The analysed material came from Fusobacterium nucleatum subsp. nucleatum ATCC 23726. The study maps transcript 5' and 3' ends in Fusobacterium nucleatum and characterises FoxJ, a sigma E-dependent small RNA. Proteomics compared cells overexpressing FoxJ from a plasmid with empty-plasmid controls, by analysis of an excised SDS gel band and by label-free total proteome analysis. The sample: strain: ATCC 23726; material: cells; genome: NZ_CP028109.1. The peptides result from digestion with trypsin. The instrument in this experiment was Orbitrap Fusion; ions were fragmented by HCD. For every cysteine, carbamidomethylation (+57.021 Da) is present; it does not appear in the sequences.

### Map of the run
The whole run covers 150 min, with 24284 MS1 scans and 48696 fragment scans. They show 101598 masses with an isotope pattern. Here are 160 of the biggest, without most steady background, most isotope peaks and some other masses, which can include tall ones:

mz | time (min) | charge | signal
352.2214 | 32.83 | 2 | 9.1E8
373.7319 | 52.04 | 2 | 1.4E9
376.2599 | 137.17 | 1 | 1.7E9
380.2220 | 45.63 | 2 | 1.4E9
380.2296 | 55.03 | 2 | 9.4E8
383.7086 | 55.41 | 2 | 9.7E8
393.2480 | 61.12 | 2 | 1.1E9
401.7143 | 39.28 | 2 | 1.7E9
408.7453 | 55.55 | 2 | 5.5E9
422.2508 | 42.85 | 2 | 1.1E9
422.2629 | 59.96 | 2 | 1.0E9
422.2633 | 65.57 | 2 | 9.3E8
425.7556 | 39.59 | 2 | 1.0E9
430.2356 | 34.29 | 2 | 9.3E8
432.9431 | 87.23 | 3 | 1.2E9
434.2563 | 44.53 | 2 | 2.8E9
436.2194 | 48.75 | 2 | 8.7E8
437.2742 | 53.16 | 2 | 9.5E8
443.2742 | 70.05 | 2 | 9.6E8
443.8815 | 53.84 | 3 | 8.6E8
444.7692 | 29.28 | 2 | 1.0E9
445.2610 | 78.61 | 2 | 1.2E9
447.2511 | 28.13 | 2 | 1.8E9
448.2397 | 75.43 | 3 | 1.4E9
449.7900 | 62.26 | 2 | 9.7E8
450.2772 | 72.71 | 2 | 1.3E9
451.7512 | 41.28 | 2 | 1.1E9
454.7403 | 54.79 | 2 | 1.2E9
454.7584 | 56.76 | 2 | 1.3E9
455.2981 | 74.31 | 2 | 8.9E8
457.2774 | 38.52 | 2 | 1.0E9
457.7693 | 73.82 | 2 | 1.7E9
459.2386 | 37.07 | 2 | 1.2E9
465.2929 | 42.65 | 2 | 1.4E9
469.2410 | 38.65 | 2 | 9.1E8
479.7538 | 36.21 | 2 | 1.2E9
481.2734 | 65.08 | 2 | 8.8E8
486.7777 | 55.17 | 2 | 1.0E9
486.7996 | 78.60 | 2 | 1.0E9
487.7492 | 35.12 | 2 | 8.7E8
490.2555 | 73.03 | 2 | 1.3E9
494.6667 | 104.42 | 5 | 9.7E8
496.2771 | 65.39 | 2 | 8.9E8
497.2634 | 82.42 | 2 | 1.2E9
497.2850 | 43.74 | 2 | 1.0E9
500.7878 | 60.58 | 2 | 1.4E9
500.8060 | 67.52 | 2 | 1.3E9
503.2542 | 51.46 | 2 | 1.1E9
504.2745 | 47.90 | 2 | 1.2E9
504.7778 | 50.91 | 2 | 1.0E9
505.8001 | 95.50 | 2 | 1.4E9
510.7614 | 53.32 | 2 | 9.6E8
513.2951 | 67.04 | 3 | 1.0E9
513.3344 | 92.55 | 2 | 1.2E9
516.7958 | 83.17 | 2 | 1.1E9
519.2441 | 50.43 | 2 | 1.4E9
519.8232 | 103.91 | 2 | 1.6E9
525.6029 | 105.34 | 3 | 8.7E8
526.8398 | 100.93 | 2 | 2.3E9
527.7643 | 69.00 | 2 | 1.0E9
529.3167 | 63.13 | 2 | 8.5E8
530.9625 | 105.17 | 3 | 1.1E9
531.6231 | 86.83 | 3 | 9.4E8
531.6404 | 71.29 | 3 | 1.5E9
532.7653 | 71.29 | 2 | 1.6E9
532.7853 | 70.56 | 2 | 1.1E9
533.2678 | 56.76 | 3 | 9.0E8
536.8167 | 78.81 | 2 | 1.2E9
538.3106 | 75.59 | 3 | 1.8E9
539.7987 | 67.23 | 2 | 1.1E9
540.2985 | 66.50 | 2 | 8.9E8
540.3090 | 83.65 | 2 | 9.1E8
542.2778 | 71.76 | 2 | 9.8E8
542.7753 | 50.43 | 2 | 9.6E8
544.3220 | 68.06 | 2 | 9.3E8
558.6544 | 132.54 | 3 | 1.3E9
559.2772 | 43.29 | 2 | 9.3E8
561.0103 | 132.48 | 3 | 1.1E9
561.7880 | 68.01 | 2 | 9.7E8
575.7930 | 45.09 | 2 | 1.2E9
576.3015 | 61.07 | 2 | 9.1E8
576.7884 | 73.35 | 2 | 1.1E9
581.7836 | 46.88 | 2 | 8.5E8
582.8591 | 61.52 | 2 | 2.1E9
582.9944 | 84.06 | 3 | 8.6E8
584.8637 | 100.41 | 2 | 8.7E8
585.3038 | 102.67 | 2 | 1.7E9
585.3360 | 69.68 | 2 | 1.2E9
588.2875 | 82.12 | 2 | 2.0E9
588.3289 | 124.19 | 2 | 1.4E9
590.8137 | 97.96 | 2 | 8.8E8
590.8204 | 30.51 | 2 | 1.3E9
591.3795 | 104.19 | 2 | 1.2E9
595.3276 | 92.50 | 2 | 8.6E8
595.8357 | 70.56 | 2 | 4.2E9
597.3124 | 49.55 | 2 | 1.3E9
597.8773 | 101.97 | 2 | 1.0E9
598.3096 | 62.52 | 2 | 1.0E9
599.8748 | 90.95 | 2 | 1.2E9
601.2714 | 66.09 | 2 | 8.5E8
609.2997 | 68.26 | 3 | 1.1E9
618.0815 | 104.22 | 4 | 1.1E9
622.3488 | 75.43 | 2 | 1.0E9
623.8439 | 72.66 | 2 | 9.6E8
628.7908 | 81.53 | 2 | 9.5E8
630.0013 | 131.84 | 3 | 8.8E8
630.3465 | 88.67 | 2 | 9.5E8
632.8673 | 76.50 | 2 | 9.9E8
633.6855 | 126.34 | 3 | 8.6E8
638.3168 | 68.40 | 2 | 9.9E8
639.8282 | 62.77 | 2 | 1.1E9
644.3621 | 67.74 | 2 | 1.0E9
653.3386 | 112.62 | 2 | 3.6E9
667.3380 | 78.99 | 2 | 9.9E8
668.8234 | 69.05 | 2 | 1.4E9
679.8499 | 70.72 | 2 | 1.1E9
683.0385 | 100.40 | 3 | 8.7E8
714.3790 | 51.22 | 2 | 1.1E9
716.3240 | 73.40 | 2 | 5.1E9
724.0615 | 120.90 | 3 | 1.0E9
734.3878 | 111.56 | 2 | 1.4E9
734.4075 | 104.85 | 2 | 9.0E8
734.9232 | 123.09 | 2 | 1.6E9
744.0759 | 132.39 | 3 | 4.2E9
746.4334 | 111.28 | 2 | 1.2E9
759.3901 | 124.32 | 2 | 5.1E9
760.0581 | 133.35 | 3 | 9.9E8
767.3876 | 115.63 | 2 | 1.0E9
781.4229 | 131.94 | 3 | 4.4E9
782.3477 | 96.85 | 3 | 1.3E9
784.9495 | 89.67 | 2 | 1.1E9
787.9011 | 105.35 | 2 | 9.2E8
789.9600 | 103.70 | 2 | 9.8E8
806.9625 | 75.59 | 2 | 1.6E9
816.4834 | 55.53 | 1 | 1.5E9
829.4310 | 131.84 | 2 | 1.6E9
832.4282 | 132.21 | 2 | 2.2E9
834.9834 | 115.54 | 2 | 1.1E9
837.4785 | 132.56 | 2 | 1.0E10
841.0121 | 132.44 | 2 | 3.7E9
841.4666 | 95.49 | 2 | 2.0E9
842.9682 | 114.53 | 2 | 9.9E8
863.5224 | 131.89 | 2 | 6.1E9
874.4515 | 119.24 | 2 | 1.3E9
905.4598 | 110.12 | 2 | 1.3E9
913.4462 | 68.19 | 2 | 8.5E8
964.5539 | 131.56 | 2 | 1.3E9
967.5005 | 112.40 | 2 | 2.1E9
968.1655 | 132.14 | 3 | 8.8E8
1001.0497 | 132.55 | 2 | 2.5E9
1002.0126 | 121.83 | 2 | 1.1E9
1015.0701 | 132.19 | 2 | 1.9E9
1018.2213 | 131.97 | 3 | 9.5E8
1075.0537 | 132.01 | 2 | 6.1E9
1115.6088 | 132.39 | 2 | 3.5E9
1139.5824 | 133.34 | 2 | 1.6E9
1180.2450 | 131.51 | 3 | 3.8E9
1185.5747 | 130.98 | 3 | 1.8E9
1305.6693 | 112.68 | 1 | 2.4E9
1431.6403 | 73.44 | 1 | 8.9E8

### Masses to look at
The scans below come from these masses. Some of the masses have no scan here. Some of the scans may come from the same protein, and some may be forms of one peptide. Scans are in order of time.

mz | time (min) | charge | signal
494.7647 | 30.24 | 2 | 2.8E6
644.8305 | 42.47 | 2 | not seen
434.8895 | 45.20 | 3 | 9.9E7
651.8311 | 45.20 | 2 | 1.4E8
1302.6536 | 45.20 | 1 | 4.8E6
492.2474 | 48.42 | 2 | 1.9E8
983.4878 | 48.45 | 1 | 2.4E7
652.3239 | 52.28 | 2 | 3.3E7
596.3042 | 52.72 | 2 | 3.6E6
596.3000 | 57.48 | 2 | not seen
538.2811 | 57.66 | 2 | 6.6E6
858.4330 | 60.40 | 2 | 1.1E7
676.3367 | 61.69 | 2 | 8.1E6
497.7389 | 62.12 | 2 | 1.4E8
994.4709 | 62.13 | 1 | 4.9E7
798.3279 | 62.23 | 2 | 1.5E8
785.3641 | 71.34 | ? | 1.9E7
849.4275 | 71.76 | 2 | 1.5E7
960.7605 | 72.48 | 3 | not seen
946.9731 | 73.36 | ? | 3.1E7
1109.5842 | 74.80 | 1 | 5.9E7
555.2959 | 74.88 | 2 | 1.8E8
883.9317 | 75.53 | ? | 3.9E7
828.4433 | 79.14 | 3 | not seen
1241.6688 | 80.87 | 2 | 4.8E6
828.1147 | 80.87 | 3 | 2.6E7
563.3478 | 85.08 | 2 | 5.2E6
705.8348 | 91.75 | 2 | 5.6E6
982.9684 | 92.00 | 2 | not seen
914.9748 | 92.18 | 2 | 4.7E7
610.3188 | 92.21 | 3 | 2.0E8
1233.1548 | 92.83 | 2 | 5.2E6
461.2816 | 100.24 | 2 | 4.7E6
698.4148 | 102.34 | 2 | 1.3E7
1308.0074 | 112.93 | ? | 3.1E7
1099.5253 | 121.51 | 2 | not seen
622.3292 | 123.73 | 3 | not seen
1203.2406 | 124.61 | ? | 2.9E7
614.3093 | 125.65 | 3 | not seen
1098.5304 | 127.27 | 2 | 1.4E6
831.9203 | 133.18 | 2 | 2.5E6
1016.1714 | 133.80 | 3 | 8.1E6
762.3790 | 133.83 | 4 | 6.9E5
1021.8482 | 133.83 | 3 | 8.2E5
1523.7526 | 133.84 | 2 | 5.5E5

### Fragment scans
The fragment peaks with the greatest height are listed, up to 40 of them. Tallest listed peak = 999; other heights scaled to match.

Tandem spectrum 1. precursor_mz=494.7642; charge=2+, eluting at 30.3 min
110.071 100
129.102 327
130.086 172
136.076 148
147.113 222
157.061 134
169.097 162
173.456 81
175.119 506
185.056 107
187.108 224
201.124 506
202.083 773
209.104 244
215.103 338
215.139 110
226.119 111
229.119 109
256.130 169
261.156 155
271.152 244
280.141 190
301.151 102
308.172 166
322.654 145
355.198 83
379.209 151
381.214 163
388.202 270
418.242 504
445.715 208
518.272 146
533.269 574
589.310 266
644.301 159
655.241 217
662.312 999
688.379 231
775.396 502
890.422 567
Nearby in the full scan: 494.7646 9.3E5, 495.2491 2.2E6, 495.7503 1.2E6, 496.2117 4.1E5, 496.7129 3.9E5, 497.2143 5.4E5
Fragment annotation: y1 = 147.11; y3 = 381.21; y4 = 518.27; y5 = 589.31; y6 = 688.38; b2 = 202.08; b3 = 301.15; y1-H2O = 129.10; y1-NH3 = 130.09; b2-NH3 = 185.06; int(AHA) = 280.14; int(VAH) = 308.17; int(VAHA) = 379.21; imm(H) = 110.07; imm(Y) = 136.08
Leading candidate: SNVVAHAYK
Assignment confidence: 99%
Protein: Glycerol-3-phosphate responsive antiterminator (glpP, D5R9W6)
Probable second peptide in the scan: VDIEDKDR/2 at m/z 495.25, with y1 = 175.12; b2 = 215.10; y3 = 418.24; y4 = 533.27; y5 = 662.31; y6 = 775.40; y7 = 890.42

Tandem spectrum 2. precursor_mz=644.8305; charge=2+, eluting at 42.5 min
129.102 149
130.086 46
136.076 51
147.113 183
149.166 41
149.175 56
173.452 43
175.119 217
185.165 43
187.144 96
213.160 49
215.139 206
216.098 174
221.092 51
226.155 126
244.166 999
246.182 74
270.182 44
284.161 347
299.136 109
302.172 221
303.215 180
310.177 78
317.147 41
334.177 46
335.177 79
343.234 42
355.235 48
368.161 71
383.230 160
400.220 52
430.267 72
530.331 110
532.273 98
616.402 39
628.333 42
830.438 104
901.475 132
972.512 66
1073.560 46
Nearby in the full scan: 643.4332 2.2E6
Fragment annotation: y1 = 147.11; y2 = 246.18; y5 = 532.27; y8 = 830.44; y9 = 901.48; y10 = 972.51; y11 = 1073.56; b2 = 216.10; b3 = 317.15; y1-H2O = 129.10; y1-NH3 = 130.09; y6-NH3 = 628.33; b3-H2O = 299.14
Leading candidate: TNTAAGQIGNDVK
Assignment confidence: 99%
Protein: Lipoprotein (HMPREF0397_0888, D5RCF3)

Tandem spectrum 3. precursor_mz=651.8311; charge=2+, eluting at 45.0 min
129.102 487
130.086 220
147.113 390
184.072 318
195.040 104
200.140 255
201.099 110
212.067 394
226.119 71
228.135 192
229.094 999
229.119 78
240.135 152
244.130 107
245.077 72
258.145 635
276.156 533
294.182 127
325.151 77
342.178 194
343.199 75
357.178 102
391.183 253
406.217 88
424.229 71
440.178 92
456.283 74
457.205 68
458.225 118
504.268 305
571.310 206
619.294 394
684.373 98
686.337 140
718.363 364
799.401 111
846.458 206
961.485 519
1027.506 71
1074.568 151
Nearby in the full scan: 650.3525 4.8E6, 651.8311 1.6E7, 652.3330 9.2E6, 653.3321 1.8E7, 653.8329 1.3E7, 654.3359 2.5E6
Fragment annotation: y1 = 147.11; y2 = 276.16; y3 = 391.18; y4 = 504.27; y5 = 619.29; y6 = 718.36; y7 = 846.46; y8 = 961.49; y9 = 1074.57; b2 = 229.09; b3 = 342.18; b4 = 457.21; b6 = 684.37; b7 = 799.40; b9 = 1027.51; y1-H2O = 129.10; y1-NH3 = 130.09; y2-H2O = 258.15; b2-NH3 = 212.07; b3-NH3 = 325.15; b4-NH3 = 440.18; a2 = 201.10; int(NI-CO) = 200.14; int(NI) = 228.14; int(ID) = 229.12; int(DK) = 244.13; int(DE) = 245.08; int(DKV) = 343.20; int(IDKV) = 456.28; int(DKVD) = 458.23
Leading candidate: NNIDKVDIDEK
Assignment confidence: 99%
Protein: Lipoprotein (HMPREF0397_0888, D5RCF3)

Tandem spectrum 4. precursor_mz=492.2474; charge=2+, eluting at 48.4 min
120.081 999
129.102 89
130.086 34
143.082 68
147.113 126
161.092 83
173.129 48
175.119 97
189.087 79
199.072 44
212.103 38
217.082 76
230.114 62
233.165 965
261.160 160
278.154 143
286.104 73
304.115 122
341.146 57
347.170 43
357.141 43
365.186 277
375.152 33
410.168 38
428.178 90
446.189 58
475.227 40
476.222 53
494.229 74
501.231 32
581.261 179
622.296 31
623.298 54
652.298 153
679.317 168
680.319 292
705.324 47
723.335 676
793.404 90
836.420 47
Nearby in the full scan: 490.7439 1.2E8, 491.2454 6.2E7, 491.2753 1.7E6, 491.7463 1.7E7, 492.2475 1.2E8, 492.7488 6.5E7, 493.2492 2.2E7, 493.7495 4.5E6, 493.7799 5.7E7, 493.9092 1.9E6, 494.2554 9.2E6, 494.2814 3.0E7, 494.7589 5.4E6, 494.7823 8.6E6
Fragment annotation: y1 = 147.11; y2 = 278.15; y3 = 365.19; y4 = 494.23; y5 = 581.26; y6 = 652.30; y7 = 723.34; y8 = 836.42; b2 = 261.16; y1-H2O = 129.10; y1-NH3 = 130.09; y4-H2O = 476.22; y7-H2O = 705.32; a2 = 233.17; int(AA) = 143.08; int(SE-H2O) = 199.07; int(AAS-H2O) = 212.10; int(SE) = 217.08; int(AAS) = 230.11; int(SES-H2O) = 286.10; int(SES) = 304.12; int(ASES) = 375.15; imm(F) = 120.08
Leading candidate: FIAASESMK
Assignment confidence: 99%
Protein: Lipoprotein (HMPREF0397_0888, D5RCF3)
Probable second peptide in the scan: TSIGFQGDR/2 at m/z 490.74, with y1 = 175.12; b2 = 189.09; y3 = 347.17; y4 = 475.23; y5 = 622.30; y6 = 679.32

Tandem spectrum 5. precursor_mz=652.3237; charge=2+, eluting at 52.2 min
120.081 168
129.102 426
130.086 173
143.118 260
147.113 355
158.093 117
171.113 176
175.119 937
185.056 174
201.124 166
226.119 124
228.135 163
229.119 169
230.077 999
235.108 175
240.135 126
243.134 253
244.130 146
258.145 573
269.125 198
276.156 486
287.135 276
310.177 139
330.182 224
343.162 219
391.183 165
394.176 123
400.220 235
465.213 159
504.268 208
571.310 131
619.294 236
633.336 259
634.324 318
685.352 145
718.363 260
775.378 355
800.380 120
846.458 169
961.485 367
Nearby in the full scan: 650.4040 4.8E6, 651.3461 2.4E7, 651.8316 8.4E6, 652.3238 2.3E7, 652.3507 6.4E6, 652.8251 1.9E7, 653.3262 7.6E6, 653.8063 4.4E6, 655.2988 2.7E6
Relative to scan 3, the neutral mass is about 0.99 Da heavier. Recurring here: scan 3's y1, y2, y3, y4, y5, y6, y7 and y8. Moved by the same mass: that scan's b2 to 230.08, b3 to 343.16, b6 to 685.35, b7 to 800.38.
Fragment annotation: y1 = 147.11; y2 = 276.16; y3 = 391.18; y4 = 504.27; y5 = 619.29; y6 = 718.36; y7 = 846.46; y8 = 961.49; b2 = 230.08; b3 = 343.16; b6 = 685.35; b7 = 800.38; y1-H2O = 129.10; y1-NH3 = 130.09; y2-H2O = 258.15; int(ID-CO) = 201.12; int(NI) = 228.14; int(ID) = 229.12; int(DK) = 244.13
Leading candidate: N(deam)NIDKVDIDEK
Assignment confidence: 65%
Alternative assignments: NN(deam)IDKVDIDEK, probability 35%
The fragments leave the site open.
Protein: Lipoprotein (HMPREF0397_0888, D5RCF3)

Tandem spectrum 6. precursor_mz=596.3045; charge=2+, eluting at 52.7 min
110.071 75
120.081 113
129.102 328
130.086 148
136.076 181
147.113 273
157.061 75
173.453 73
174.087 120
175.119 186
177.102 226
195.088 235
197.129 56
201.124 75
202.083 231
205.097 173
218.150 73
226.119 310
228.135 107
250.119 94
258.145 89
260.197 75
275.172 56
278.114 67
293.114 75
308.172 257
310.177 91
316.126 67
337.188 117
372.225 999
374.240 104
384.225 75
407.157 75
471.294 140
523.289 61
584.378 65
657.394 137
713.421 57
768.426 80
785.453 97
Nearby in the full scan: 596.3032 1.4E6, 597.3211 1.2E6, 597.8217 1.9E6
Fragment annotation: y1 = 147.11; y2 = 275.17; y3 = 372.23; y4 = 471.29; y5 = 584.38; y6 = 713.42; b2 = 202.08; b3 = 316.13; y1-H2O = 129.10; y1-NH3 = 130.09; y2-NH3 = 258.15; a2 = 174.09; int(VP) = 197.13; int(PQ) = 226.12; int(NY-CO) = 250.12; int(NY) = 278.11; int(YE) = 293.11; int(NYE) = 407.16; imm(Y) = 136.08
Leading candidate: NSNYEIVPQK
Assignment confidence: 99%
Protein: Mg chelatase-like protein (comM, D5RF98)

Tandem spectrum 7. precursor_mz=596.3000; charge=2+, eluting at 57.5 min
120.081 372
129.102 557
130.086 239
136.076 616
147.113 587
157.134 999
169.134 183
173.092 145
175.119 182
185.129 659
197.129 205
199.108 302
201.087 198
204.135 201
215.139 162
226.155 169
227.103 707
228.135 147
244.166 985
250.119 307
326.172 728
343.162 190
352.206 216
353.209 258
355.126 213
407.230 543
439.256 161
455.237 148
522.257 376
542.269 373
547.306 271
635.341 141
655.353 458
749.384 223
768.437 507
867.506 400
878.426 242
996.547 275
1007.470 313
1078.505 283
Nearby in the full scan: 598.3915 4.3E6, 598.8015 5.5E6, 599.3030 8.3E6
Fragment annotation: y1 = 147.11; y2 = 244.17; y3 = 407.23; y4 = 522.26; y5 = 635.34; y6 = 749.38; y7 = 878.43; y8 = 1007.47; y9 = 1078.51; b2 = 185.13; y1-H2O = 129.10; y1-NH3 = 130.09; y2-H2O = 226.16; a2 = 157.13; int(AE-CO) = 173.09; int(AE) = 201.09; int(NI) = 228.14; int(NID) = 343.16; imm(Y) = 136.08
Leading candidate: LAEENIDYPK
Assignment confidence: 99%
Protein: SNF2 family N-terminal domain protein (HMPREF0397_0344, D5RAV9)

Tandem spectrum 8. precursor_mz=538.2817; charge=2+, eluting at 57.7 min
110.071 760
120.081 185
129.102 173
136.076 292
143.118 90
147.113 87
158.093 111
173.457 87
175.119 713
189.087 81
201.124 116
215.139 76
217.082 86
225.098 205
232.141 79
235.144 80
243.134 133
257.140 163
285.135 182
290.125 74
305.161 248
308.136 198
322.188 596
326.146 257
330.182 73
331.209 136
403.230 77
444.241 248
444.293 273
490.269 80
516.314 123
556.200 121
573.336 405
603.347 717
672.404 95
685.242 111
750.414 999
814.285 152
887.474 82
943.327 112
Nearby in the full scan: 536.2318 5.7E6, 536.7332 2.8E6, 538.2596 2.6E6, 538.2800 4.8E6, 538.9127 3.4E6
Fragment annotation: y1 = 175.12; y3 = 403.23; y4 = 516.31; y5 = 603.35; y6 = 750.41; y7 = 887.47; y7++ = 444.24; b2 = 189.09; b3 = 326.15; y1-NH3 = 158.09; b3-H2O = 308.14; int(SI) = 201.12; int(SH) = 225.10; int(HF-CO) = 257.14; int(HF) = 285.14; imm(H) = 110.07; imm(F) = 120.08
Leading candidate: TSHFSIIDR
Assignment confidence: 99%
Protein: Glutathione hydrolase proenzyme (ggt, D5REB7)

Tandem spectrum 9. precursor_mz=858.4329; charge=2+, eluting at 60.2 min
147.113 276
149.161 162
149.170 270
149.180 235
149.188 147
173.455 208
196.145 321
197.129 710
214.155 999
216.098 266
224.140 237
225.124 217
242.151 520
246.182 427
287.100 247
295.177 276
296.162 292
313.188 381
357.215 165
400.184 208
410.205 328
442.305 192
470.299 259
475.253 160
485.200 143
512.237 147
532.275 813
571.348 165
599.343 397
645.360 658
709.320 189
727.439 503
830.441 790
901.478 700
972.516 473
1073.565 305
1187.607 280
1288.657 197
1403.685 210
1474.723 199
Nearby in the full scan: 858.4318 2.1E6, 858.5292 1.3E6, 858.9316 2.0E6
Against scan 2, this peptide measures about 427.20 Da heavier. Recurring here: scan 2's y1, y2, y5, y8, y9, y10 and y11.
Fragment annotation: y1 = 147.11; y2 = 246.18; y4 = 475.25; y5 = 532.28; y6 = 645.36; y8 = 830.44; y9 = 901.48; y10 = 972.52; y11 = 1073.57; y12 = 1187.61; y13 = 1288.66; y14 = 1403.69; y15 = 1474.72; b2 = 242.15; b3 = 313.19; b2-H2O = 224.14; b2-NH3 = 225.12; b3-H2O = 295.18; b3-NH3 = 296.16; b4-H2O = 410.21; b5-NH3 = 512.24; a2 = 214.16; int(TN) = 216.10; int(GND) = 287.10; int(IGND) = 400.18
Leading candidate: QLAN(deam)TNTAAGQIGNDVK
Assignment confidence: 99%
Protein: Lipoprotein (HMPREF0397_0888, D5RCF3)

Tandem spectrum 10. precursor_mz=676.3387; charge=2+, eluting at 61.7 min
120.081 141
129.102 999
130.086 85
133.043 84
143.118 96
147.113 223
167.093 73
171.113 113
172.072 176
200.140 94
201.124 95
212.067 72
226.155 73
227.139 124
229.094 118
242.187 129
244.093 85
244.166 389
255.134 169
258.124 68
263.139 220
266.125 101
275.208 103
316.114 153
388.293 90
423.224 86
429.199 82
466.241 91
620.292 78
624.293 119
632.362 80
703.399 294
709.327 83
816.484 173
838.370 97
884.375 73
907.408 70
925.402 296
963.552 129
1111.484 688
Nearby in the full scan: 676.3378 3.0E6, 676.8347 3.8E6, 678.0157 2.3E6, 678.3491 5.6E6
Fragment annotation: y1 = 147.11; y2 = 275.21; y3 = 388.29; y5 = 632.36; y6 = 703.40; y7 = 816.48; y8 = 963.55; b2 = 172.07; b3 = 229.09; y1-H2O = 129.10; y1-NH3 = 130.09; b3-NH3 = 212.07; int(AED) = 316.11; int(IAED) = 429.20; imm(F) = 120.08; imm(C(cam)) = 133.04
Leading candidate: NGGCFIAEDLKK
Assignment confidence: 99%
Protein: Glutathione hydrolase proenzyme (ggt, D5REB7)

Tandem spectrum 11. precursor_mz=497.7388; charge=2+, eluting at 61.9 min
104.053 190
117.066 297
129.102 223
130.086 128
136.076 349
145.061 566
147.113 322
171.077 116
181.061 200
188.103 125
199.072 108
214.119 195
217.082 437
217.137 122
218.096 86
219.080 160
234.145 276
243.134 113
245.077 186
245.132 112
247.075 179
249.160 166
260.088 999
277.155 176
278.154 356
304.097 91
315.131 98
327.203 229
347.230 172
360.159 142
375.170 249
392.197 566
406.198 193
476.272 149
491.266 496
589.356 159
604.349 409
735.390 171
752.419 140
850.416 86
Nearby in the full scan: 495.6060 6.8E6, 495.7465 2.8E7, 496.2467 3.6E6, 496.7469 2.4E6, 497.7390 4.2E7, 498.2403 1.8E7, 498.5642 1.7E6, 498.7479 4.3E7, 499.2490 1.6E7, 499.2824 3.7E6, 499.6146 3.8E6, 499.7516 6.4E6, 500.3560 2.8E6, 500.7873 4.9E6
Fragment annotation: y1 = 147.11; y2 = 278.15; y3 = 392.20; y4 = 491.27; y5 = 604.35; y6 = 735.39; y7 = 850.42; b2 = 145.06; b3 = 260.09; y1-H2O = 129.10; y1-NH3 = 130.09; y3-NH3 = 375.17; a2 = 117.07; int(VN) = 214.12; int(ML-CO) = 217.14; int(DM-CO) = 219.08; int(ML) = 245.13; int(DM) = 247.08; int(GDM) = 304.10; int(LVN) = 327.20; int(DML) = 360.16; imm(M) = 104.05
Leading candidate: SGDMLVNMK
Assignment confidence: 99%
Protein: Lipoprotein (HMPREF0397_0888, D5RCF3)

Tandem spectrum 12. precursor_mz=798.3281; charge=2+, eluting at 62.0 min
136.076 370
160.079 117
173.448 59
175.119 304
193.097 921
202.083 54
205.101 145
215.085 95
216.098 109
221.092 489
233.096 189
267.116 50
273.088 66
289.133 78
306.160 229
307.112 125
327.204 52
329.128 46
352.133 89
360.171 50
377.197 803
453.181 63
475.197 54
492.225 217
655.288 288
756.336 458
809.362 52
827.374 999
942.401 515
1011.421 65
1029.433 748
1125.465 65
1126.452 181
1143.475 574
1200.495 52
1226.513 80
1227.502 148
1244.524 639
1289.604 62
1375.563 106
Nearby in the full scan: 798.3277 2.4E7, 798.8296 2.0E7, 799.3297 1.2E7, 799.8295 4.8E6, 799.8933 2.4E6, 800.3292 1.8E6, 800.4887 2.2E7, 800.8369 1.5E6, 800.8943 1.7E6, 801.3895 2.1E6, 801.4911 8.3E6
Fragment annotation: y1 = 175.12; y2 = 306.16; y3 = 377.20; y4 = 492.23; y5 = 655.29; y6 = 756.34; y7 = 827.37; y8 = 942.40; y9 = 1029.43; y10 = 1143.48; y11 = 1244.52; y12 = 1375.56; b2 = 221.09; b3 = 352.13; b4 = 453.18; y2-NH3 = 289.13; y3-NH3 = 360.17; y4-NH3 = 475.20; y7-H2O = 809.36; y9-H2O = 1011.42; y10-H2O = 1125.47; y10-NH3 = 1126.45; y11-H2O = 1226.51; y11-NH3 = 1227.50; a2 = 193.10; int(NS) = 202.08; int(MT-CO) = 205.10; int(MT-H2O) = 215.09; int(TN) = 216.10; int(MT) = 233.10; imm(Y) = 136.08
Leading candidate: GYMTNSDATYDAMR
Assignment confidence: 99%
Protein: Lipoprotein (HMPREF0397_0888, D5RCF3)

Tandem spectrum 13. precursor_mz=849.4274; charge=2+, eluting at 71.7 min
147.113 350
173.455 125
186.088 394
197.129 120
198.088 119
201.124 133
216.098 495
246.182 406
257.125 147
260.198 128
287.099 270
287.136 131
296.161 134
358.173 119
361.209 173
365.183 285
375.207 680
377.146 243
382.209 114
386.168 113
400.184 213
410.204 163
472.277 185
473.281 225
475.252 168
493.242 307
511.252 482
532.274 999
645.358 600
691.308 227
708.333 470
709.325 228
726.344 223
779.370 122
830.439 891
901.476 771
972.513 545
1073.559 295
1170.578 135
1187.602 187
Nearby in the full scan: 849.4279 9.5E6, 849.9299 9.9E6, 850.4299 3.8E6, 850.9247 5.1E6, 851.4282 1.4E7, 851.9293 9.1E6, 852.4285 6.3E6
Relative to scan 9, the neutral mass is about 18.01 Da lighter. The peaks in common include that scan's y4, y5, y6, y8, y9, y10, y11 and y12.
Fragment annotation: y1 = 147.11; y2 = 246.18; y3 = 361.21; y4 = 475.25; y5 = 532.27; y6 = 645.36; y8 = 830.44; y9 = 901.48; y10 = 972.51; y11 = 1073.56; y12 = 1187.60; b3 = 296.16; b4 = 410.20; b5 = 511.25; b7 = 726.34; y12-NH3 = 1170.58; b5-H2O = 493.24; b7-H2O = 708.33; b8-H2O = 779.37; a2 = 197.13; a4 = 382.21; int(AN) = 186.09; int(NT-H2O) = 198.09; int(NT) = 216.10; int(AGQ) = 257.13; int(GND) = 287.10; int(ANT) = 287.14; int(NTAA) = 358.17; int(GNDV) = 386.17; int(IGND) = 400.18
Leading candidate: (pyro)-QLANTNTAAGQIGNDVK
Assignment confidence: 99%
Protein: Lipoprotein (HMPREF0397_0888, D5RCF3)

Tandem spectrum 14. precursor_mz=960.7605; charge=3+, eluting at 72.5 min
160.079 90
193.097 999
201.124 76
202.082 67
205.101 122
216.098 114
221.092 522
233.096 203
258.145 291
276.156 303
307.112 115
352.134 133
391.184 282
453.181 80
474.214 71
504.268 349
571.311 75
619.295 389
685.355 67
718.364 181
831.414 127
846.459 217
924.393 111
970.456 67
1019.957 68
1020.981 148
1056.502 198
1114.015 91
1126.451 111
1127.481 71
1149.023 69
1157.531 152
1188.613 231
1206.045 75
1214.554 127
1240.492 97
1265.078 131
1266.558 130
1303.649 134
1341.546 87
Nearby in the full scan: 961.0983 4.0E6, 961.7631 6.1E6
Against scan 12, this peptide measures about 1284.62 Da heavier. Shared peaks include scan 12's b2, b3 and b4.
Fragment annotation: y2 = 276.16; y3 = 391.18; y4 = 504.27; y5 = 619.30; y6 = 718.36; y7 = 846.46; y10 = 1188.61; y11 = 1303.65; y14++ = 831.41; y16++ = 970.46; y17++ = 1020.98; y18++ = 1056.50; y19++ = 1114.02; y20++ = 1157.53; y21++ = 1214.55; y22++ = 1265.08; b2 = 221.09; b3 = 352.13; b4 = 453.18; y2-H2O = 258.15; y20-NH3++ = 1149.02; y21-NH3++ = 1206.05; a2 = 193.10; int(NS) = 202.08; int(MT-CO) = 205.10; int(TN) = 216.10; int(MT) = 233.10; int(DAMR) = 474.21
Leading candidate: GYMTNSDATYDAMRN(deam)NIDKVDIDEK
Assignment confidence: 85%
Alternative assignments: GYMTNSDATYDAMRNN(deam)IDKVDIDEK, probability 15%
The fragments leave the site open.
Protein: Lipoprotein (HMPREF0397_0888, D5RCF3)

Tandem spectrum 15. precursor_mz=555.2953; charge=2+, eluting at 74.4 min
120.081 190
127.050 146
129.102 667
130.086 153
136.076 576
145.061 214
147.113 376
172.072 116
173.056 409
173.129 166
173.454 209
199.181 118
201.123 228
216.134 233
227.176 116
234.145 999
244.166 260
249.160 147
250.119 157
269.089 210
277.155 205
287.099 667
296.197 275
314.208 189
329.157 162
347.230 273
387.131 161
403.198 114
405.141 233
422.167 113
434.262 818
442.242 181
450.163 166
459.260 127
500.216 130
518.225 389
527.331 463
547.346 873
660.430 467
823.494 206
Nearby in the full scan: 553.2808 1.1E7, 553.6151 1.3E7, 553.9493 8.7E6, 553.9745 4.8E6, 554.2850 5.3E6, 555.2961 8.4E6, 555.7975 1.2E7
Fragment annotation: y1 = 147.11; y2 = 234.15; y3 = 347.23; y4 = 434.26; y5 = 547.35; y6 = 660.43; y7 = 823.49; b2 = 173.06; b3 = 287.10; b4 = 450.16; y1-H2O = 129.10; y1-NH3 = 130.09; y2-H2O = 216.13; b3-H2O = 269.09; a2 = 145.06; a4 = 422.17; int(GN) = 172.07; int(IS-CO) = 173.13; int(II-CO) = 199.18; int(IS) = 201.12; int(II) = 227.18; int(YI-CO) = 249.16; int(YI) = 277.16; int(IIS-H2O) = 296.20; int(IIS) = 314.21; imm(Y) = 136.08
Leading candidate: DGNYIISISK
Assignment confidence: 99%
Protein: Lipoprotein (HMPREF0397_0888, D5RCF3)

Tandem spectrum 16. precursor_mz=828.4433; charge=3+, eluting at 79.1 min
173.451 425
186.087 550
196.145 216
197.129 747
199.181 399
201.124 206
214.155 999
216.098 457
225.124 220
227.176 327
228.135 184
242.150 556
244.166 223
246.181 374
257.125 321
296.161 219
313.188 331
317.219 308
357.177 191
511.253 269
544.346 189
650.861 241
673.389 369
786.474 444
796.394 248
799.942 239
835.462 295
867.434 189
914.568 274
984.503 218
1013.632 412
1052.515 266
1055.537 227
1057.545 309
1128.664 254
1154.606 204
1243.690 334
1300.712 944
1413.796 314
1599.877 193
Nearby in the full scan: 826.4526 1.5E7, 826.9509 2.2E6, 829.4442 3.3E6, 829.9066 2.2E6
Against scan 9, this peptide measures about 767.46 Da heavier. Recurring here: scan 9's b2, b3 and y2. Shifted by that mass: scan 9's y1 to 914.57 (y8 here).
Fragment annotation: y2 = 246.18; y3 = 317.22; y5 = 544.35; y6 = 673.39; y7 = 786.47; y8 = 914.57; y9 = 1013.63; y10 = 1128.66; y11 = 1243.69; y12 = 1300.71; y12++ = 650.86; y13 = 1413.80; y15++ = 799.94; y16++ = 835.46; b2 = 242.15; b3 = 313.19; b2-NH3 = 225.12; b3-NH3 = 296.16; b5-NH3 = 511.25; b8-H2O = 796.39; b9-H2O = 867.43; b11-H2O = 1052.52; a2 = 214.16; int(AN) = 186.09; int(NT) = 216.10; int(NI) = 228.14; int(AGQ) = 257.13; int(IEN) = 357.18
Leading candidate: QLANTNTAAGQIGN(deam)DVKIENIAVK
Assignment confidence: 99%
Protein: Lipoprotein (HMPREF0397_0888, D5RCF3)

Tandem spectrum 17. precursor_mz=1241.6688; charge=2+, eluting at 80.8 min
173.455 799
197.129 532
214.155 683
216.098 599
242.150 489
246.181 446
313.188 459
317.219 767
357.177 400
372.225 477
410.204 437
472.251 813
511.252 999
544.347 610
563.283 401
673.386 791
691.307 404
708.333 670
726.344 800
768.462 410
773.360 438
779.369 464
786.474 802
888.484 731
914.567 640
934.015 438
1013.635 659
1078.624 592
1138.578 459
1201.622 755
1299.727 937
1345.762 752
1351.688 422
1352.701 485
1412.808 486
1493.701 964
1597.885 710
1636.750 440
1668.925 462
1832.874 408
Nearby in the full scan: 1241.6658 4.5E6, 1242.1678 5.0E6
Relative to scan 16, this peptide measures about 0.99 Da lighter. The peaks in common include scan 16's b3, y2, y3, y5, y6, y7, y8 and y9. Shifted by that mass: that scan's y12 to 1299.73, y13 to 1412.81.
Fragment annotation: y2 = 246.18; y3 = 317.22; y5 = 544.35; y6 = 673.39; y7 = 786.47; y8 = 914.57; y9 = 1013.64; y12 = 1299.73; y13 = 1412.81; y15 = 1597.89; y16 = 1668.93; b2 = 242.15; b3 = 313.19; y7-H2O = 768.46; b4-NH3 = 410.20; b5-NH3 = 511.25; b7-NH3 = 726.34; a2 = 214.16; int(NT) = 216.10; int(IEN) = 357.18
Leading candidate: QLANTNTAAGQIGNDVKIENIAVK
Assignment confidence: 99%
Protein: Lipoprotein (HMPREF0397_0888, D5RCF3)

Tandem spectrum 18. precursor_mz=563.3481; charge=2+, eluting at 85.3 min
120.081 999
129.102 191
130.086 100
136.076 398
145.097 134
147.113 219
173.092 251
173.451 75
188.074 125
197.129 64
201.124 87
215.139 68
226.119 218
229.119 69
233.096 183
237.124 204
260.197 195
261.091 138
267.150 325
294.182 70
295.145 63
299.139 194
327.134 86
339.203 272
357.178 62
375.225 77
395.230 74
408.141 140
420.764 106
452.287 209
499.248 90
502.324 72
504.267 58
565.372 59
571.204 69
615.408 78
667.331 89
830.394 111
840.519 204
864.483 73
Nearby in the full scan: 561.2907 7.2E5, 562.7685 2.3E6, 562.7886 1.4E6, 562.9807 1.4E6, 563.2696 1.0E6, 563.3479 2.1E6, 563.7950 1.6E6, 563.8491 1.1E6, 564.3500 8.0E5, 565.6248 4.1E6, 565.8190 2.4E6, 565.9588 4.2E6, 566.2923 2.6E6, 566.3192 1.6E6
Fragment annotation: y1 = 147.11; y4 = 502.32; y5 = 615.41; y7 = 840.52; y7++ = 420.76; b2 = 173.09; y1-H2O = 129.10; y1-NH3 = 130.09; a2 = 145.10
Leading candidate: TAIPQIIIEK
Assignment confidence: 98%
Protein: SNF2 family N-terminal domain protein (HMPREF0397_0344, D5RAV9)
Probable second peptide in the scan: FFYYEDLK/2 at m/z 562.77, with y2 = 260.20; b2 = 295.15; y3 = 375.23; y4 = 504.27; y5 = 667.33; y6 = 830.39

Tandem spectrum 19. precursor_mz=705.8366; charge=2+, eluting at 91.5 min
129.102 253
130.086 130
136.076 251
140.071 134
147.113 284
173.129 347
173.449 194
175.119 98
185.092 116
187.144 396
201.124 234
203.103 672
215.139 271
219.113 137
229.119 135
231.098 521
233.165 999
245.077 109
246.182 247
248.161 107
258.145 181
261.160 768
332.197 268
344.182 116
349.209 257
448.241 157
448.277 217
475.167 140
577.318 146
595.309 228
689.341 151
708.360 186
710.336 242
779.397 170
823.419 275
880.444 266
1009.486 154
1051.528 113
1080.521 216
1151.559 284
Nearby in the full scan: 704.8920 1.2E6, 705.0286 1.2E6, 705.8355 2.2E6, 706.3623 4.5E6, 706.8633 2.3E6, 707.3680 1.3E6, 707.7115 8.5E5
Fragment annotation: y1 = 147.11; y2 = 246.18; y4 = 448.24; y5 = 595.31; y6 = 710.34; y7 = 823.42; y9 = 1051.53; b2 = 231.10; b4 = 475.17; y1-H2O = 129.10; y1-NH3 = 130.09; y3-NH3 = 344.18; a2 = 203.10
Leading candidate: TEEDILDFSDVK
Assignment confidence: 99%
Protein: Mg chelatase-like protein (comM, D5RF98)

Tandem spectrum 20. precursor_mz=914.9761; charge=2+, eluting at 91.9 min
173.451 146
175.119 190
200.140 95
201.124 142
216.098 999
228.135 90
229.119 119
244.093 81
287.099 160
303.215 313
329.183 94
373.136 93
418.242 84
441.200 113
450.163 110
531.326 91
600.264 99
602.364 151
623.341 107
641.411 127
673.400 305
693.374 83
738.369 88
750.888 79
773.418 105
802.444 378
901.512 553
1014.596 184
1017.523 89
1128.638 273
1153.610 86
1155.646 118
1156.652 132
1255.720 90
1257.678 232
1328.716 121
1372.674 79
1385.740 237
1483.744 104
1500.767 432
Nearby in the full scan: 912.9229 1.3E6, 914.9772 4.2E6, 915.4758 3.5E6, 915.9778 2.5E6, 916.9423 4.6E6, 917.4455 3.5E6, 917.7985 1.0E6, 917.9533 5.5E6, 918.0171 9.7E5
Fragment annotation: y2 = 303.22; y3 = 418.24; y4 = 531.33; y5 = 602.36; y6 = 673.40; y7 = 802.44; y8 = 901.51; y9 = 1014.60; y10 = 1128.64; y11 = 1257.68; y12 = 1328.72; y13 = 1385.74; y13++ = 693.37; b2 = 216.10; b3 = 329.18; int(NI-CO) = 200.14; int(VE-CO) = 201.12; int(NI) = 228.14; int(VE) = 229.12; int(EN) = 244.09
Leading candidate: TNINGAENIVEAAIDRK via the M+1 peak
Assignment confidence: 90%
Protein: UDP-N-acetylglucosamine 4,6-dehydratase (pseB, D5RFG3)

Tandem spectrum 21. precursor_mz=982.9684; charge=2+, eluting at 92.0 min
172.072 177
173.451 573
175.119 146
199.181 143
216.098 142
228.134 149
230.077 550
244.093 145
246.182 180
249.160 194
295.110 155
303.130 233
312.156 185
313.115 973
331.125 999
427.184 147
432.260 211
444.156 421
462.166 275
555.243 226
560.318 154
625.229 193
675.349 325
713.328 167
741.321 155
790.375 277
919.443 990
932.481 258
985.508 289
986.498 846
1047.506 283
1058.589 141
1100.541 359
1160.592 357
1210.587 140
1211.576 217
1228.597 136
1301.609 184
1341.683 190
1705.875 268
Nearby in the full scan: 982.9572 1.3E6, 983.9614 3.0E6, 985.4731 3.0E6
Fragment annotation: y2 = 246.18; y3 = 432.26; y4 = 560.32; y8 = 985.51; b2 = 230.08; b3 = 331.13; b4 = 462.17; b5 = 625.23; y10-NH3 = 1210.59; b3-H2O = 313.12; b4-H2O = 444.16; a3 = 303.13; int(PVD) = 312.16
Leading candidate: DNTMYIQNPVDNQWVK
Assignment confidence: 90%
Protein: Lipoprotein (HMPREF0397_0888, D5RCF3)

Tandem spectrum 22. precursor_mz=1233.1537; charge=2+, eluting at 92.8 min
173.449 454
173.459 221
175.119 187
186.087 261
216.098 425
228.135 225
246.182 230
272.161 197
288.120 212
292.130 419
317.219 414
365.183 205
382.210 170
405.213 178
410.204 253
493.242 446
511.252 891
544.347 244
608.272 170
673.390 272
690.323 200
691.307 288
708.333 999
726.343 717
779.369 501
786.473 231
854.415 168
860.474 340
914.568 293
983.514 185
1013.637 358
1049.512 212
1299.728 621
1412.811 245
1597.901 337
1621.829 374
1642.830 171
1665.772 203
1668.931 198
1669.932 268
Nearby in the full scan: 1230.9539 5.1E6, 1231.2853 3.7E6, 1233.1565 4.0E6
Compared with scan 17, the neutral mass is about 17.03 Da lighter. The peaks in common include that scan's y6, y7, y8, y9, y12, y13, y15 and y16.
Fragment annotation: y2 = 246.18; y3 = 317.22; y5 = 544.35; y6 = 673.39; y7 = 786.47; y8 = 914.57; y9 = 1013.64; y12 = 1299.73; y13 = 1412.81; y15 = 1597.90; y16 = 1668.93; b4 = 410.20; b5 = 511.25; b7 = 726.34; b5-H2O = 493.24; b6-NH3 = 608.27; b7-H2O = 708.33; b8-H2O = 779.37; a4 = 382.21; int(AN) = 186.09; int(NT) = 216.10; int(NI) = 228.14; y16 M+1 = 1669.93
Leading candidate: (pyro)-QLANTNTAAGQIGNDVKIENIAVK
Assignment confidence: 99%
Protein: Lipoprotein (HMPREF0397_0888, D5RCF3)

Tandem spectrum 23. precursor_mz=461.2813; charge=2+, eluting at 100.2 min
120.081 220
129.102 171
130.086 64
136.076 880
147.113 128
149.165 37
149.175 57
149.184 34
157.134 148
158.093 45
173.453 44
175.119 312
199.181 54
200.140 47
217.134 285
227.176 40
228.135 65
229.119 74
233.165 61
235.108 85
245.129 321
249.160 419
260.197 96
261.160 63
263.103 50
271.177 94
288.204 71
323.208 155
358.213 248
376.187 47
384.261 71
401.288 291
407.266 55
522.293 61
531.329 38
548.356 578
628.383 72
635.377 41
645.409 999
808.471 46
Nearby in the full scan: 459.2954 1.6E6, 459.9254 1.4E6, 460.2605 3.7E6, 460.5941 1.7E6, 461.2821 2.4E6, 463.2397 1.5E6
Fragment annotation: y1 = 175.12; y2 = 288.20; y3 = 401.29; y4 = 548.36; y5 = 645.41; y5++ = 323.21; y6 = 808.47; y1-NH3 = 158.09; y2-NH3 = 271.18; y3-NH3 = 384.26; y4-NH3 = 531.33; y5-NH3 = 628.38; a2 = 249.16; int(LL-CO) = 199.18; int(PF-CO) = 217.13; int(LL) = 227.18; int(FL-CO) = 233.17; int(PF) = 245.13; int(FL) = 261.16; int(PFL) = 358.21; imm(F) = 120.08; imm(Y) = 136.08
Leading candidate: IYPFLLR
Assignment confidence: 99%
Protein: SNF2 family N-terminal domain protein (HMPREF0397_0344, D5RAV9)

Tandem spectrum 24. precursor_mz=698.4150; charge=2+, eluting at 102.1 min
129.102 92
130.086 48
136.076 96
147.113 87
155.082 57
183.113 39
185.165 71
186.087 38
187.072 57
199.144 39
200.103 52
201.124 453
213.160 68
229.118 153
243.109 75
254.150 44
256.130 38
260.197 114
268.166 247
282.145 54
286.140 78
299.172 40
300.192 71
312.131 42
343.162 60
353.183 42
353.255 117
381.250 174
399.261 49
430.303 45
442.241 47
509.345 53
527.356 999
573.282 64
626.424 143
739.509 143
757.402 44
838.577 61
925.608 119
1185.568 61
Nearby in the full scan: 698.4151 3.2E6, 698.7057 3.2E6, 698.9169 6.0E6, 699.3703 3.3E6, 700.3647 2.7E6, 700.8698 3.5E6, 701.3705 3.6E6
Fragment annotation: y1 = 147.11; y2 = 260.20; y4 = 430.30; y5 = 527.36; y6 = 626.42; y7 = 739.51; y8 = 838.58; y9 = 925.61; b2 = 229.12; b3 = 286.14; b4 = 343.16; y1-H2O = 129.10; y1-NH3 = 130.09; a2 = 201.12; int(PG) = 155.08; int(VL-CO) = 185.17; int(GQ) = 186.09; int(VL) = 213.16; int(GGQ) = 243.11; int(VPG) = 254.15; int(PGL) = 268.17; int(SVL) = 300.19; int(PGLL) = 381.25; int(SVLV) = 399.26
Leading candidate: DLGGQSVLVPGLLK
Assignment confidence: 99%
Protein: Glutathione hydrolase proenzyme (ggt, D5REB7)
Probable second peptide in the scan: EGLAQVVLVGNQEAIMHSAK/3 at m/z 698.71, with b2 = 187.07; y4 = 442.24; y5 = 573.28; y7 = 757.40; y11 = 1185.57

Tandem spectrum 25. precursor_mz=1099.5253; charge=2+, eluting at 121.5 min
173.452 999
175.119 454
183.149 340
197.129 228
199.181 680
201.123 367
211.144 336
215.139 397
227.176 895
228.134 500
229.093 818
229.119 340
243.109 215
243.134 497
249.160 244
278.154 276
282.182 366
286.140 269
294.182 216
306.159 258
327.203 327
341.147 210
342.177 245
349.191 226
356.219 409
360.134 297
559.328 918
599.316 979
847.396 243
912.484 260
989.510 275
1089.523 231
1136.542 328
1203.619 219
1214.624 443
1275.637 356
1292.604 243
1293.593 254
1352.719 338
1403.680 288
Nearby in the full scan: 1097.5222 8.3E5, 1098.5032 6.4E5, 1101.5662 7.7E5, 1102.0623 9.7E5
Fragment annotation: y2 = 278.15; y3 = 349.19; y5 = 559.33; b2 = 229.09; b3 = 360.13; precursor-H2O++ = 1089.52
Leading candidate: NNMEMTM(ox)DVSLILEPIAMK via the M+2 peak
Assignment confidence: 40%
Alternative assignments: NNMEM(ox)TMDVSLILEPIAMK via the M+2 peak, probability 15%
The fragments leave the site open.
Protein: Lipoprotein (HMPREF0397_0888, D5RCF3), if the peptide is right

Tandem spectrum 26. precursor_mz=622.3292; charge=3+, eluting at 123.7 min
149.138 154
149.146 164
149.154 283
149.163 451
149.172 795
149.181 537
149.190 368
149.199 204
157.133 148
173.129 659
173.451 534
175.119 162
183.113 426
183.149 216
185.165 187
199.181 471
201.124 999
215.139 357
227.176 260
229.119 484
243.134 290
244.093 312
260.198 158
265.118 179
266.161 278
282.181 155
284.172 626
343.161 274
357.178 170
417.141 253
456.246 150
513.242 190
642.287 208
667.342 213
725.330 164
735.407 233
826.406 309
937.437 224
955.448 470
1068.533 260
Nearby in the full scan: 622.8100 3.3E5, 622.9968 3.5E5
Fragment annotation: y2 = 284.17; y4 = 513.24; y5 = 642.29; y7 = 826.41; y8 = 955.45; y9 = 1068.53; b2 = 229.12; y2-H2O = 266.16; y8-H2O = 937.44; a2 = 201.12; int(ENV) = 343.16; int(IEN) = 357.18; int(IENV) = 456.25
Leading candidate: EVLIENVIEAIENN(deam)HK
Assignment confidence: 65%
Alternative assignments: EVLIENVIEAIEN(deam)NHK, probability 25%
The fragments leave the site open.
Protein: SNF2 family N-terminal domain protein (HMPREF0397_0344, D5RAV9)

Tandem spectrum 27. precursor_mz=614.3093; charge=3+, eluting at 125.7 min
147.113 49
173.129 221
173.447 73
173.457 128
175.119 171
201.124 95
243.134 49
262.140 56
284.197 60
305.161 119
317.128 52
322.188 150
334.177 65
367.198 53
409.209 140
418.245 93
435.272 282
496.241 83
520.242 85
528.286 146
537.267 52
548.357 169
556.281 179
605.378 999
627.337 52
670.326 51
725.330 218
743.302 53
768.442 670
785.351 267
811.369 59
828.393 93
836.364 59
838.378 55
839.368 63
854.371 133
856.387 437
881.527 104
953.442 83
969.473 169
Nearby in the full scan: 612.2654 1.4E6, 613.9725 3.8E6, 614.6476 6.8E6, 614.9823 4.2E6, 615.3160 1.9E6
Fragment annotation: none
Leading candidate: unassigned

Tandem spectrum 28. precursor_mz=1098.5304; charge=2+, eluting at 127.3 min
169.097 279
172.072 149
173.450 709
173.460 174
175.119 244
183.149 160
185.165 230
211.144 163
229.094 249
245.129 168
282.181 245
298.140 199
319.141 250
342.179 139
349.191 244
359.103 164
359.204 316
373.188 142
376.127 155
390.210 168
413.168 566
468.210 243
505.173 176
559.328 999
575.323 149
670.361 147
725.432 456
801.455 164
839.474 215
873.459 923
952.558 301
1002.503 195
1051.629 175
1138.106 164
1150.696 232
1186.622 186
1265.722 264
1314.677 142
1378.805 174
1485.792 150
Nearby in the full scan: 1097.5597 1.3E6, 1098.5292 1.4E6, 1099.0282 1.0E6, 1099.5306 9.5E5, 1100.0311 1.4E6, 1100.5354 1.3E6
Fragment annotation: y3 = 349.19; y5 = 559.33; y7 = 801.46; b2 = 229.09; b3 = 376.13; b4 = 505.17; y6-H2O = 670.36; b3-NH3 = 359.10; int(PIA) = 282.18
Leading candidate: NNM(ox)EMTMDVSLILEPIAMK
Assignment confidence: 90%
Protein: Lipoprotein (HMPREF0397_0888, D5RCF3)

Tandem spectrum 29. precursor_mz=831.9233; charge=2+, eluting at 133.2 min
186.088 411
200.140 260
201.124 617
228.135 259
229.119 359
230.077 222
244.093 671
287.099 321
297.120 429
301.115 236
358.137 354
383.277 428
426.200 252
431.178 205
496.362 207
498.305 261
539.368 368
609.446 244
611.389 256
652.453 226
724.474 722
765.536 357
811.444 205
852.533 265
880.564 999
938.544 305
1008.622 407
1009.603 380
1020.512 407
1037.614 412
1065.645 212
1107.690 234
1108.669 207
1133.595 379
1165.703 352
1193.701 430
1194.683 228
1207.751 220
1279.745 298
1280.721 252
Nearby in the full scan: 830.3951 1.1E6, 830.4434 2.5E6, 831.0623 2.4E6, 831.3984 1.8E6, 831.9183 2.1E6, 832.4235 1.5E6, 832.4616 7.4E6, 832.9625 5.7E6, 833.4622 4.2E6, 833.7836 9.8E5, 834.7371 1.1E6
Fragment annotation: y8 = 1020.51; y9 = 1133.60; b2 = 229.12; b4 = 431.18; a2 = 201.12
Leading candidate: DISDVINFIENEVR
Assignment confidence: 90%
Protein: Mg chelatase-like protein (comM, D5RF98)

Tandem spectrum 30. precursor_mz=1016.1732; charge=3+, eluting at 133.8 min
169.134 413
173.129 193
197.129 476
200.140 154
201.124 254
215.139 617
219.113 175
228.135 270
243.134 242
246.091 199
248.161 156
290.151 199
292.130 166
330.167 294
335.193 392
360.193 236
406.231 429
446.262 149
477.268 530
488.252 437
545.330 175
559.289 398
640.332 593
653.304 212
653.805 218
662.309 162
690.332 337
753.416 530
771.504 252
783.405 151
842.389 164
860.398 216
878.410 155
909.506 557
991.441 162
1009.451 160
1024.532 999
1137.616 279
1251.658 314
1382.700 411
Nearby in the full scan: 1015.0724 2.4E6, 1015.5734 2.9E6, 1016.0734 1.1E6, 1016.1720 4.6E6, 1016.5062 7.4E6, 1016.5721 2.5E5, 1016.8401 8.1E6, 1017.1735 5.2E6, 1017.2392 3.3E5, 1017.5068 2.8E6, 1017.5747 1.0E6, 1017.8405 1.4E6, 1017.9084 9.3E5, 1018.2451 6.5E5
Fragment annotation: y2 = 248.16; y3 = 335.19; y4 = 406.23; y5 = 477.27; y6 = 640.33; y7 = 753.42; y9 = 909.51; y10 = 1024.53; y11 = 1137.62; y12 = 1251.66; y13 = 1382.70; b2 = 243.13; b7-H2O = 783.41; a2 = 215.14; int(PV-CO) = 169.13; int(PV) = 197.13; int(LN-CO) = 200.14; int(LN) = 228.14; int(MN) = 246.09; int(YQ) = 292.13; int(PVY) = 360.19; int(PVYQ) = 488.25; int(PVYQA) = 559.29; int(PVYQAM) = 690.33
Leading candidate: EIPVYQAMSTMLNSVMNIDGVLYAASTK
Assignment confidence: 90%
Protein: Glutathione hydrolase proenzyme (ggt, D5REB7)

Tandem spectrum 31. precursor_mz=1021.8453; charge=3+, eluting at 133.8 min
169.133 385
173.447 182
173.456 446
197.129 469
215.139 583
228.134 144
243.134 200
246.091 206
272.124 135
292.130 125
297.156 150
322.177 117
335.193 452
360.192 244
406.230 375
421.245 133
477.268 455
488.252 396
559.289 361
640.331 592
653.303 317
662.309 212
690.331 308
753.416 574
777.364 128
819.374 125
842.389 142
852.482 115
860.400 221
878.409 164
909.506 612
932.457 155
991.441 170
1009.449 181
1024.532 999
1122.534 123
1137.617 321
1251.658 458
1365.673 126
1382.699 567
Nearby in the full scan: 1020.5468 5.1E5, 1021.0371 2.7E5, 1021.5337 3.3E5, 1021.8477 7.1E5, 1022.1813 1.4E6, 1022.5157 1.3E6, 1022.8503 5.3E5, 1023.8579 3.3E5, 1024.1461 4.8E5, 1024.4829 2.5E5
Fragment annotation: y3 = 335.19; y4 = 406.23; y5 = 477.27; y6 = 640.33; y7 = 753.42; y8 = 852.48; y9 = 909.51; y10 = 1024.53; y11 = 1137.62; y12 = 1251.66; y13 = 1382.70; b2 = 243.13; b8 = 932.46; y13-NH3 = 1365.67; y21-H2O++ = 1122.53; b3-H2O = 322.18; b4-H2O = 421.25; a2 = 215.14; int(PV-CO) = 169.13; int(PV) = 197.13; int(LN) = 228.13; int(MN) = 246.09; int(DGV) = 272.12; int(YQ) = 292.13; int(PVY) = 360.19; int(PVYQ) = 488.25; int(PVYQA) = 559.29; int(PVYQAM) = 690.33
Leading candidate: EIPVYQAMSTM(ox)LNSVMNIDGVLYAASTK via the M+1 peak
Assignment confidence: 60%
Alternative assignments: EIPVYQAM(ox)STMLNSVMNIDGVLYAASTK via the M+1 peak, probability 20%
The fragments leave the site open.
Protein: Glutathione hydrolase proenzyme (ggt, D5REB7)

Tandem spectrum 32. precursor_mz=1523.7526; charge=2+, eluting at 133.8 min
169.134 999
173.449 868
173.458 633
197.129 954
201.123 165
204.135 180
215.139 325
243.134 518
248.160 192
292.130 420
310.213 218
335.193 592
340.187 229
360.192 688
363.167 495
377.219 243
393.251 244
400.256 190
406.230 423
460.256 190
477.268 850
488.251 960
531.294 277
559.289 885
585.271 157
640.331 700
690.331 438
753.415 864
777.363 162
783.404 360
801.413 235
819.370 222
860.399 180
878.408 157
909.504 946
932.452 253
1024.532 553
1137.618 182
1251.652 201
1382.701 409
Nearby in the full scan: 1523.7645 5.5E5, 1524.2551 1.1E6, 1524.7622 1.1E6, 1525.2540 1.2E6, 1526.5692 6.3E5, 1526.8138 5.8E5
Same neutral mass as scan 30, at another charge and at about the same time. Recurring here: scan 30's y5, y6, y7, y9, y10, y11, y12 and y13.
Fragment annotation: y2 = 248.16; y3 = 335.19; y4 = 406.23; y5 = 477.27; y6 = 640.33; y7 = 753.42; y9 = 909.50; y10 = 1024.53; y11 = 1137.62; y12 = 1251.65; y13 = 1382.70; b2 = 243.13; b3 = 340.19; b7 = 801.41; b8 = 932.45; b7-H2O = 783.40; a2 = 215.14; int(PV-CO) = 169.13; int(PV) = 197.13; int(YQ) = 292.13; int(IPV) = 310.21; int(PVY) = 360.19; int(YQA) = 363.17; int(PVYQ) = 488.25; int(PVYQA) = 559.29; int(PVYQAM) = 690.33
Leading candidate: EIPVYQAMSTMLNSVMNIDGVLYAASTK
Assignment confidence: 99%
Protein: Glutathione hydrolase proenzyme (ggt, D5REB7)

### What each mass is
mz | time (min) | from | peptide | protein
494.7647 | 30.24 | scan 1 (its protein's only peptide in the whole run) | SNVVAHAYK | glpP (rests on one peptide)
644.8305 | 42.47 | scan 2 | TNTAAGQIGNDVK | Lipoprotein (D5RCF3)
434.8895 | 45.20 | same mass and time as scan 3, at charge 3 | NNIDKVDIDEK | Lipoprotein (D5RCF3)
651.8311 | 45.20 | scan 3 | NNIDKVDIDEK | Lipoprotein (D5RCF3)
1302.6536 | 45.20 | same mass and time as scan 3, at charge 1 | NNIDKVDIDEK | Lipoprotein (D5RCF3)
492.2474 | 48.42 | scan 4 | FIAASESMK | Lipoprotein (D5RCF3)
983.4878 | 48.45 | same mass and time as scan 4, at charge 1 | FIAASESMK | Lipoprotein (D5RCF3)
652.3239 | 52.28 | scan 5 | N(deam)NIDKVDIDEK (site uncertain) | Lipoprotein (D5RCF3)
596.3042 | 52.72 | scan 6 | NSNYEIVPQK | comM
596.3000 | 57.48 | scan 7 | LAEENIDYPK | SNF2 family N-terminal domain protein (D5RAV9)
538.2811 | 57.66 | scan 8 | TSHFSIIDR | ggt
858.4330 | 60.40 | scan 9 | QLAN(deam)TNTAAGQIGNDVK | Lipoprotein (D5RCF3)
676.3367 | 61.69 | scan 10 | NGGCFIAEDLKK | ggt
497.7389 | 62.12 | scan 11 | SGDMLVNMK | Lipoprotein (D5RCF3)
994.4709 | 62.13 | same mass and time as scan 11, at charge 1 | SGDMLVNMK | Lipoprotein (D5RCF3)
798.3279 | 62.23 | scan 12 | GYMTNSDATYDAMR | Lipoprotein (D5RCF3)
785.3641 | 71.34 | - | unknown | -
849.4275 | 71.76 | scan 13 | (pyro)-QLANTNTAAGQIGNDVK | Lipoprotein (D5RCF3)
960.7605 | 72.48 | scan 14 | GYMTNSDATYDAMRN(deam)NIDKVDIDEK (site uncertain) | Lipoprotein (D5RCF3)
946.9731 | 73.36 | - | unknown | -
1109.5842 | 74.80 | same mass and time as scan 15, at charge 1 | DGNYIISISK | Lipoprotein (D5RCF3)
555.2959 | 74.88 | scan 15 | DGNYIISISK | Lipoprotein (D5RCF3)
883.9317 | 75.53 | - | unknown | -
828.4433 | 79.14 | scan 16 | QLANTNTAAGQIGN(deam)DVKIENIAVK | Lipoprotein (D5RCF3)
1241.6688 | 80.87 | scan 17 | QLANTNTAAGQIGNDVKIENIAVK | Lipoprotein (D5RCF3)
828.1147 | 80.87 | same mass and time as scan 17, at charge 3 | QLANTNTAAGQIGNDVKIENIAVK | Lipoprotein (D5RCF3)
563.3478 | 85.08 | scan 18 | TAIPQIIIEK | SNF2 family N-terminal domain protein (D5RAV9)
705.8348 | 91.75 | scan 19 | TEEDILDFSDVK | comM
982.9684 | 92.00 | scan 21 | DNTMYIQNPVDNQWVK | Lipoprotein (D5RCF3)
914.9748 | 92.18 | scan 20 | TNINGAENIVEAAIDRK via the M+1 peak | pseB
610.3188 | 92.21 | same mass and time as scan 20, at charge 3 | TNINGAENIVEAAIDRK via the M+1 peak | pseB
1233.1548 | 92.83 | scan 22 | (pyro)-QLANTNTAAGQIGNDVKIENIAVK | Lipoprotein (D5RCF3)
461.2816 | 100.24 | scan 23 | IYPFLLR | SNF2 family N-terminal domain protein (D5RAV9)
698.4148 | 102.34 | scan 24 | DLGGQSVLVPGLLK | ggt
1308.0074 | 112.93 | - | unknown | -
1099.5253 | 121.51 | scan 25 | NNMEMTM(ox)DVSLILEPIAMK via the M+2 peak (only a guess) | Lipoprotein (D5RCF3), if the peptide is right
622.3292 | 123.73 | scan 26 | EVLIENVIEAIENN(deam)HK (site uncertain) | SNF2 family N-terminal domain protein (D5RAV9)
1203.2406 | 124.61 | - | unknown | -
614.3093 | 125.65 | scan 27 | unknown | -
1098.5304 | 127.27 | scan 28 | NNM(ox)EMTMDVSLILEPIAMK | Lipoprotein (D5RCF3)
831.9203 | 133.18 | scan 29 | DISDVINFIENEVR | comM
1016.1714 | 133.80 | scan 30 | EIPVYQAMSTMLNSVMNIDGVLYAASTK | ggt
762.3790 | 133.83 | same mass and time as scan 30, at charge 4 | EIPVYQAMSTMLNSVMNIDGVLYAASTK | ggt
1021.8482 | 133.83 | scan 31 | EIPVYQAMSTM(ox)LNSVMNIDGVLYAASTK via the M+1 peak (site uncertain) | ggt
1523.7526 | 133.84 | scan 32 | EIPVYQAMSTMLNSVMNIDGVLYAASTK | ggt

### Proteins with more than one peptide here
- Scans 2, 3, 4, 5, 9, 11, 12, 13, 14, 15, 16, 17, 21, 22 and 28: 11 peptides of Lipoprotein (HMPREF0397_0888, D5RCF3). These scans cover residues 38-55, 65-83, 101-116, 129-163 and 175-198 of its 256 residues. Scan 25 may belong here too.
- Scans 6, 19 and 29: 3 peptides of Mg chelatase-like protein (comM, D5RF98). These scans cover residues 54-63, 161-174 and 185-196 of its 499 residues.
- Scans 7, 18, 23 and 26: 4 peptides of SNF2 family N-terminal domain protein (HMPREF0397_0344, D5RAV9). These scans cover residues 193-202, 432-441, 646-652 and 735-750 of its 899 residues.
- Scans 8, 10, 24, 30, 31 and 32: 4 peptides of Glutathione hydrolase proenzyme (ggt, D5REB7). These scans cover residues 114-127, 235-246, 365-373 and 520-547 of its 570 residues.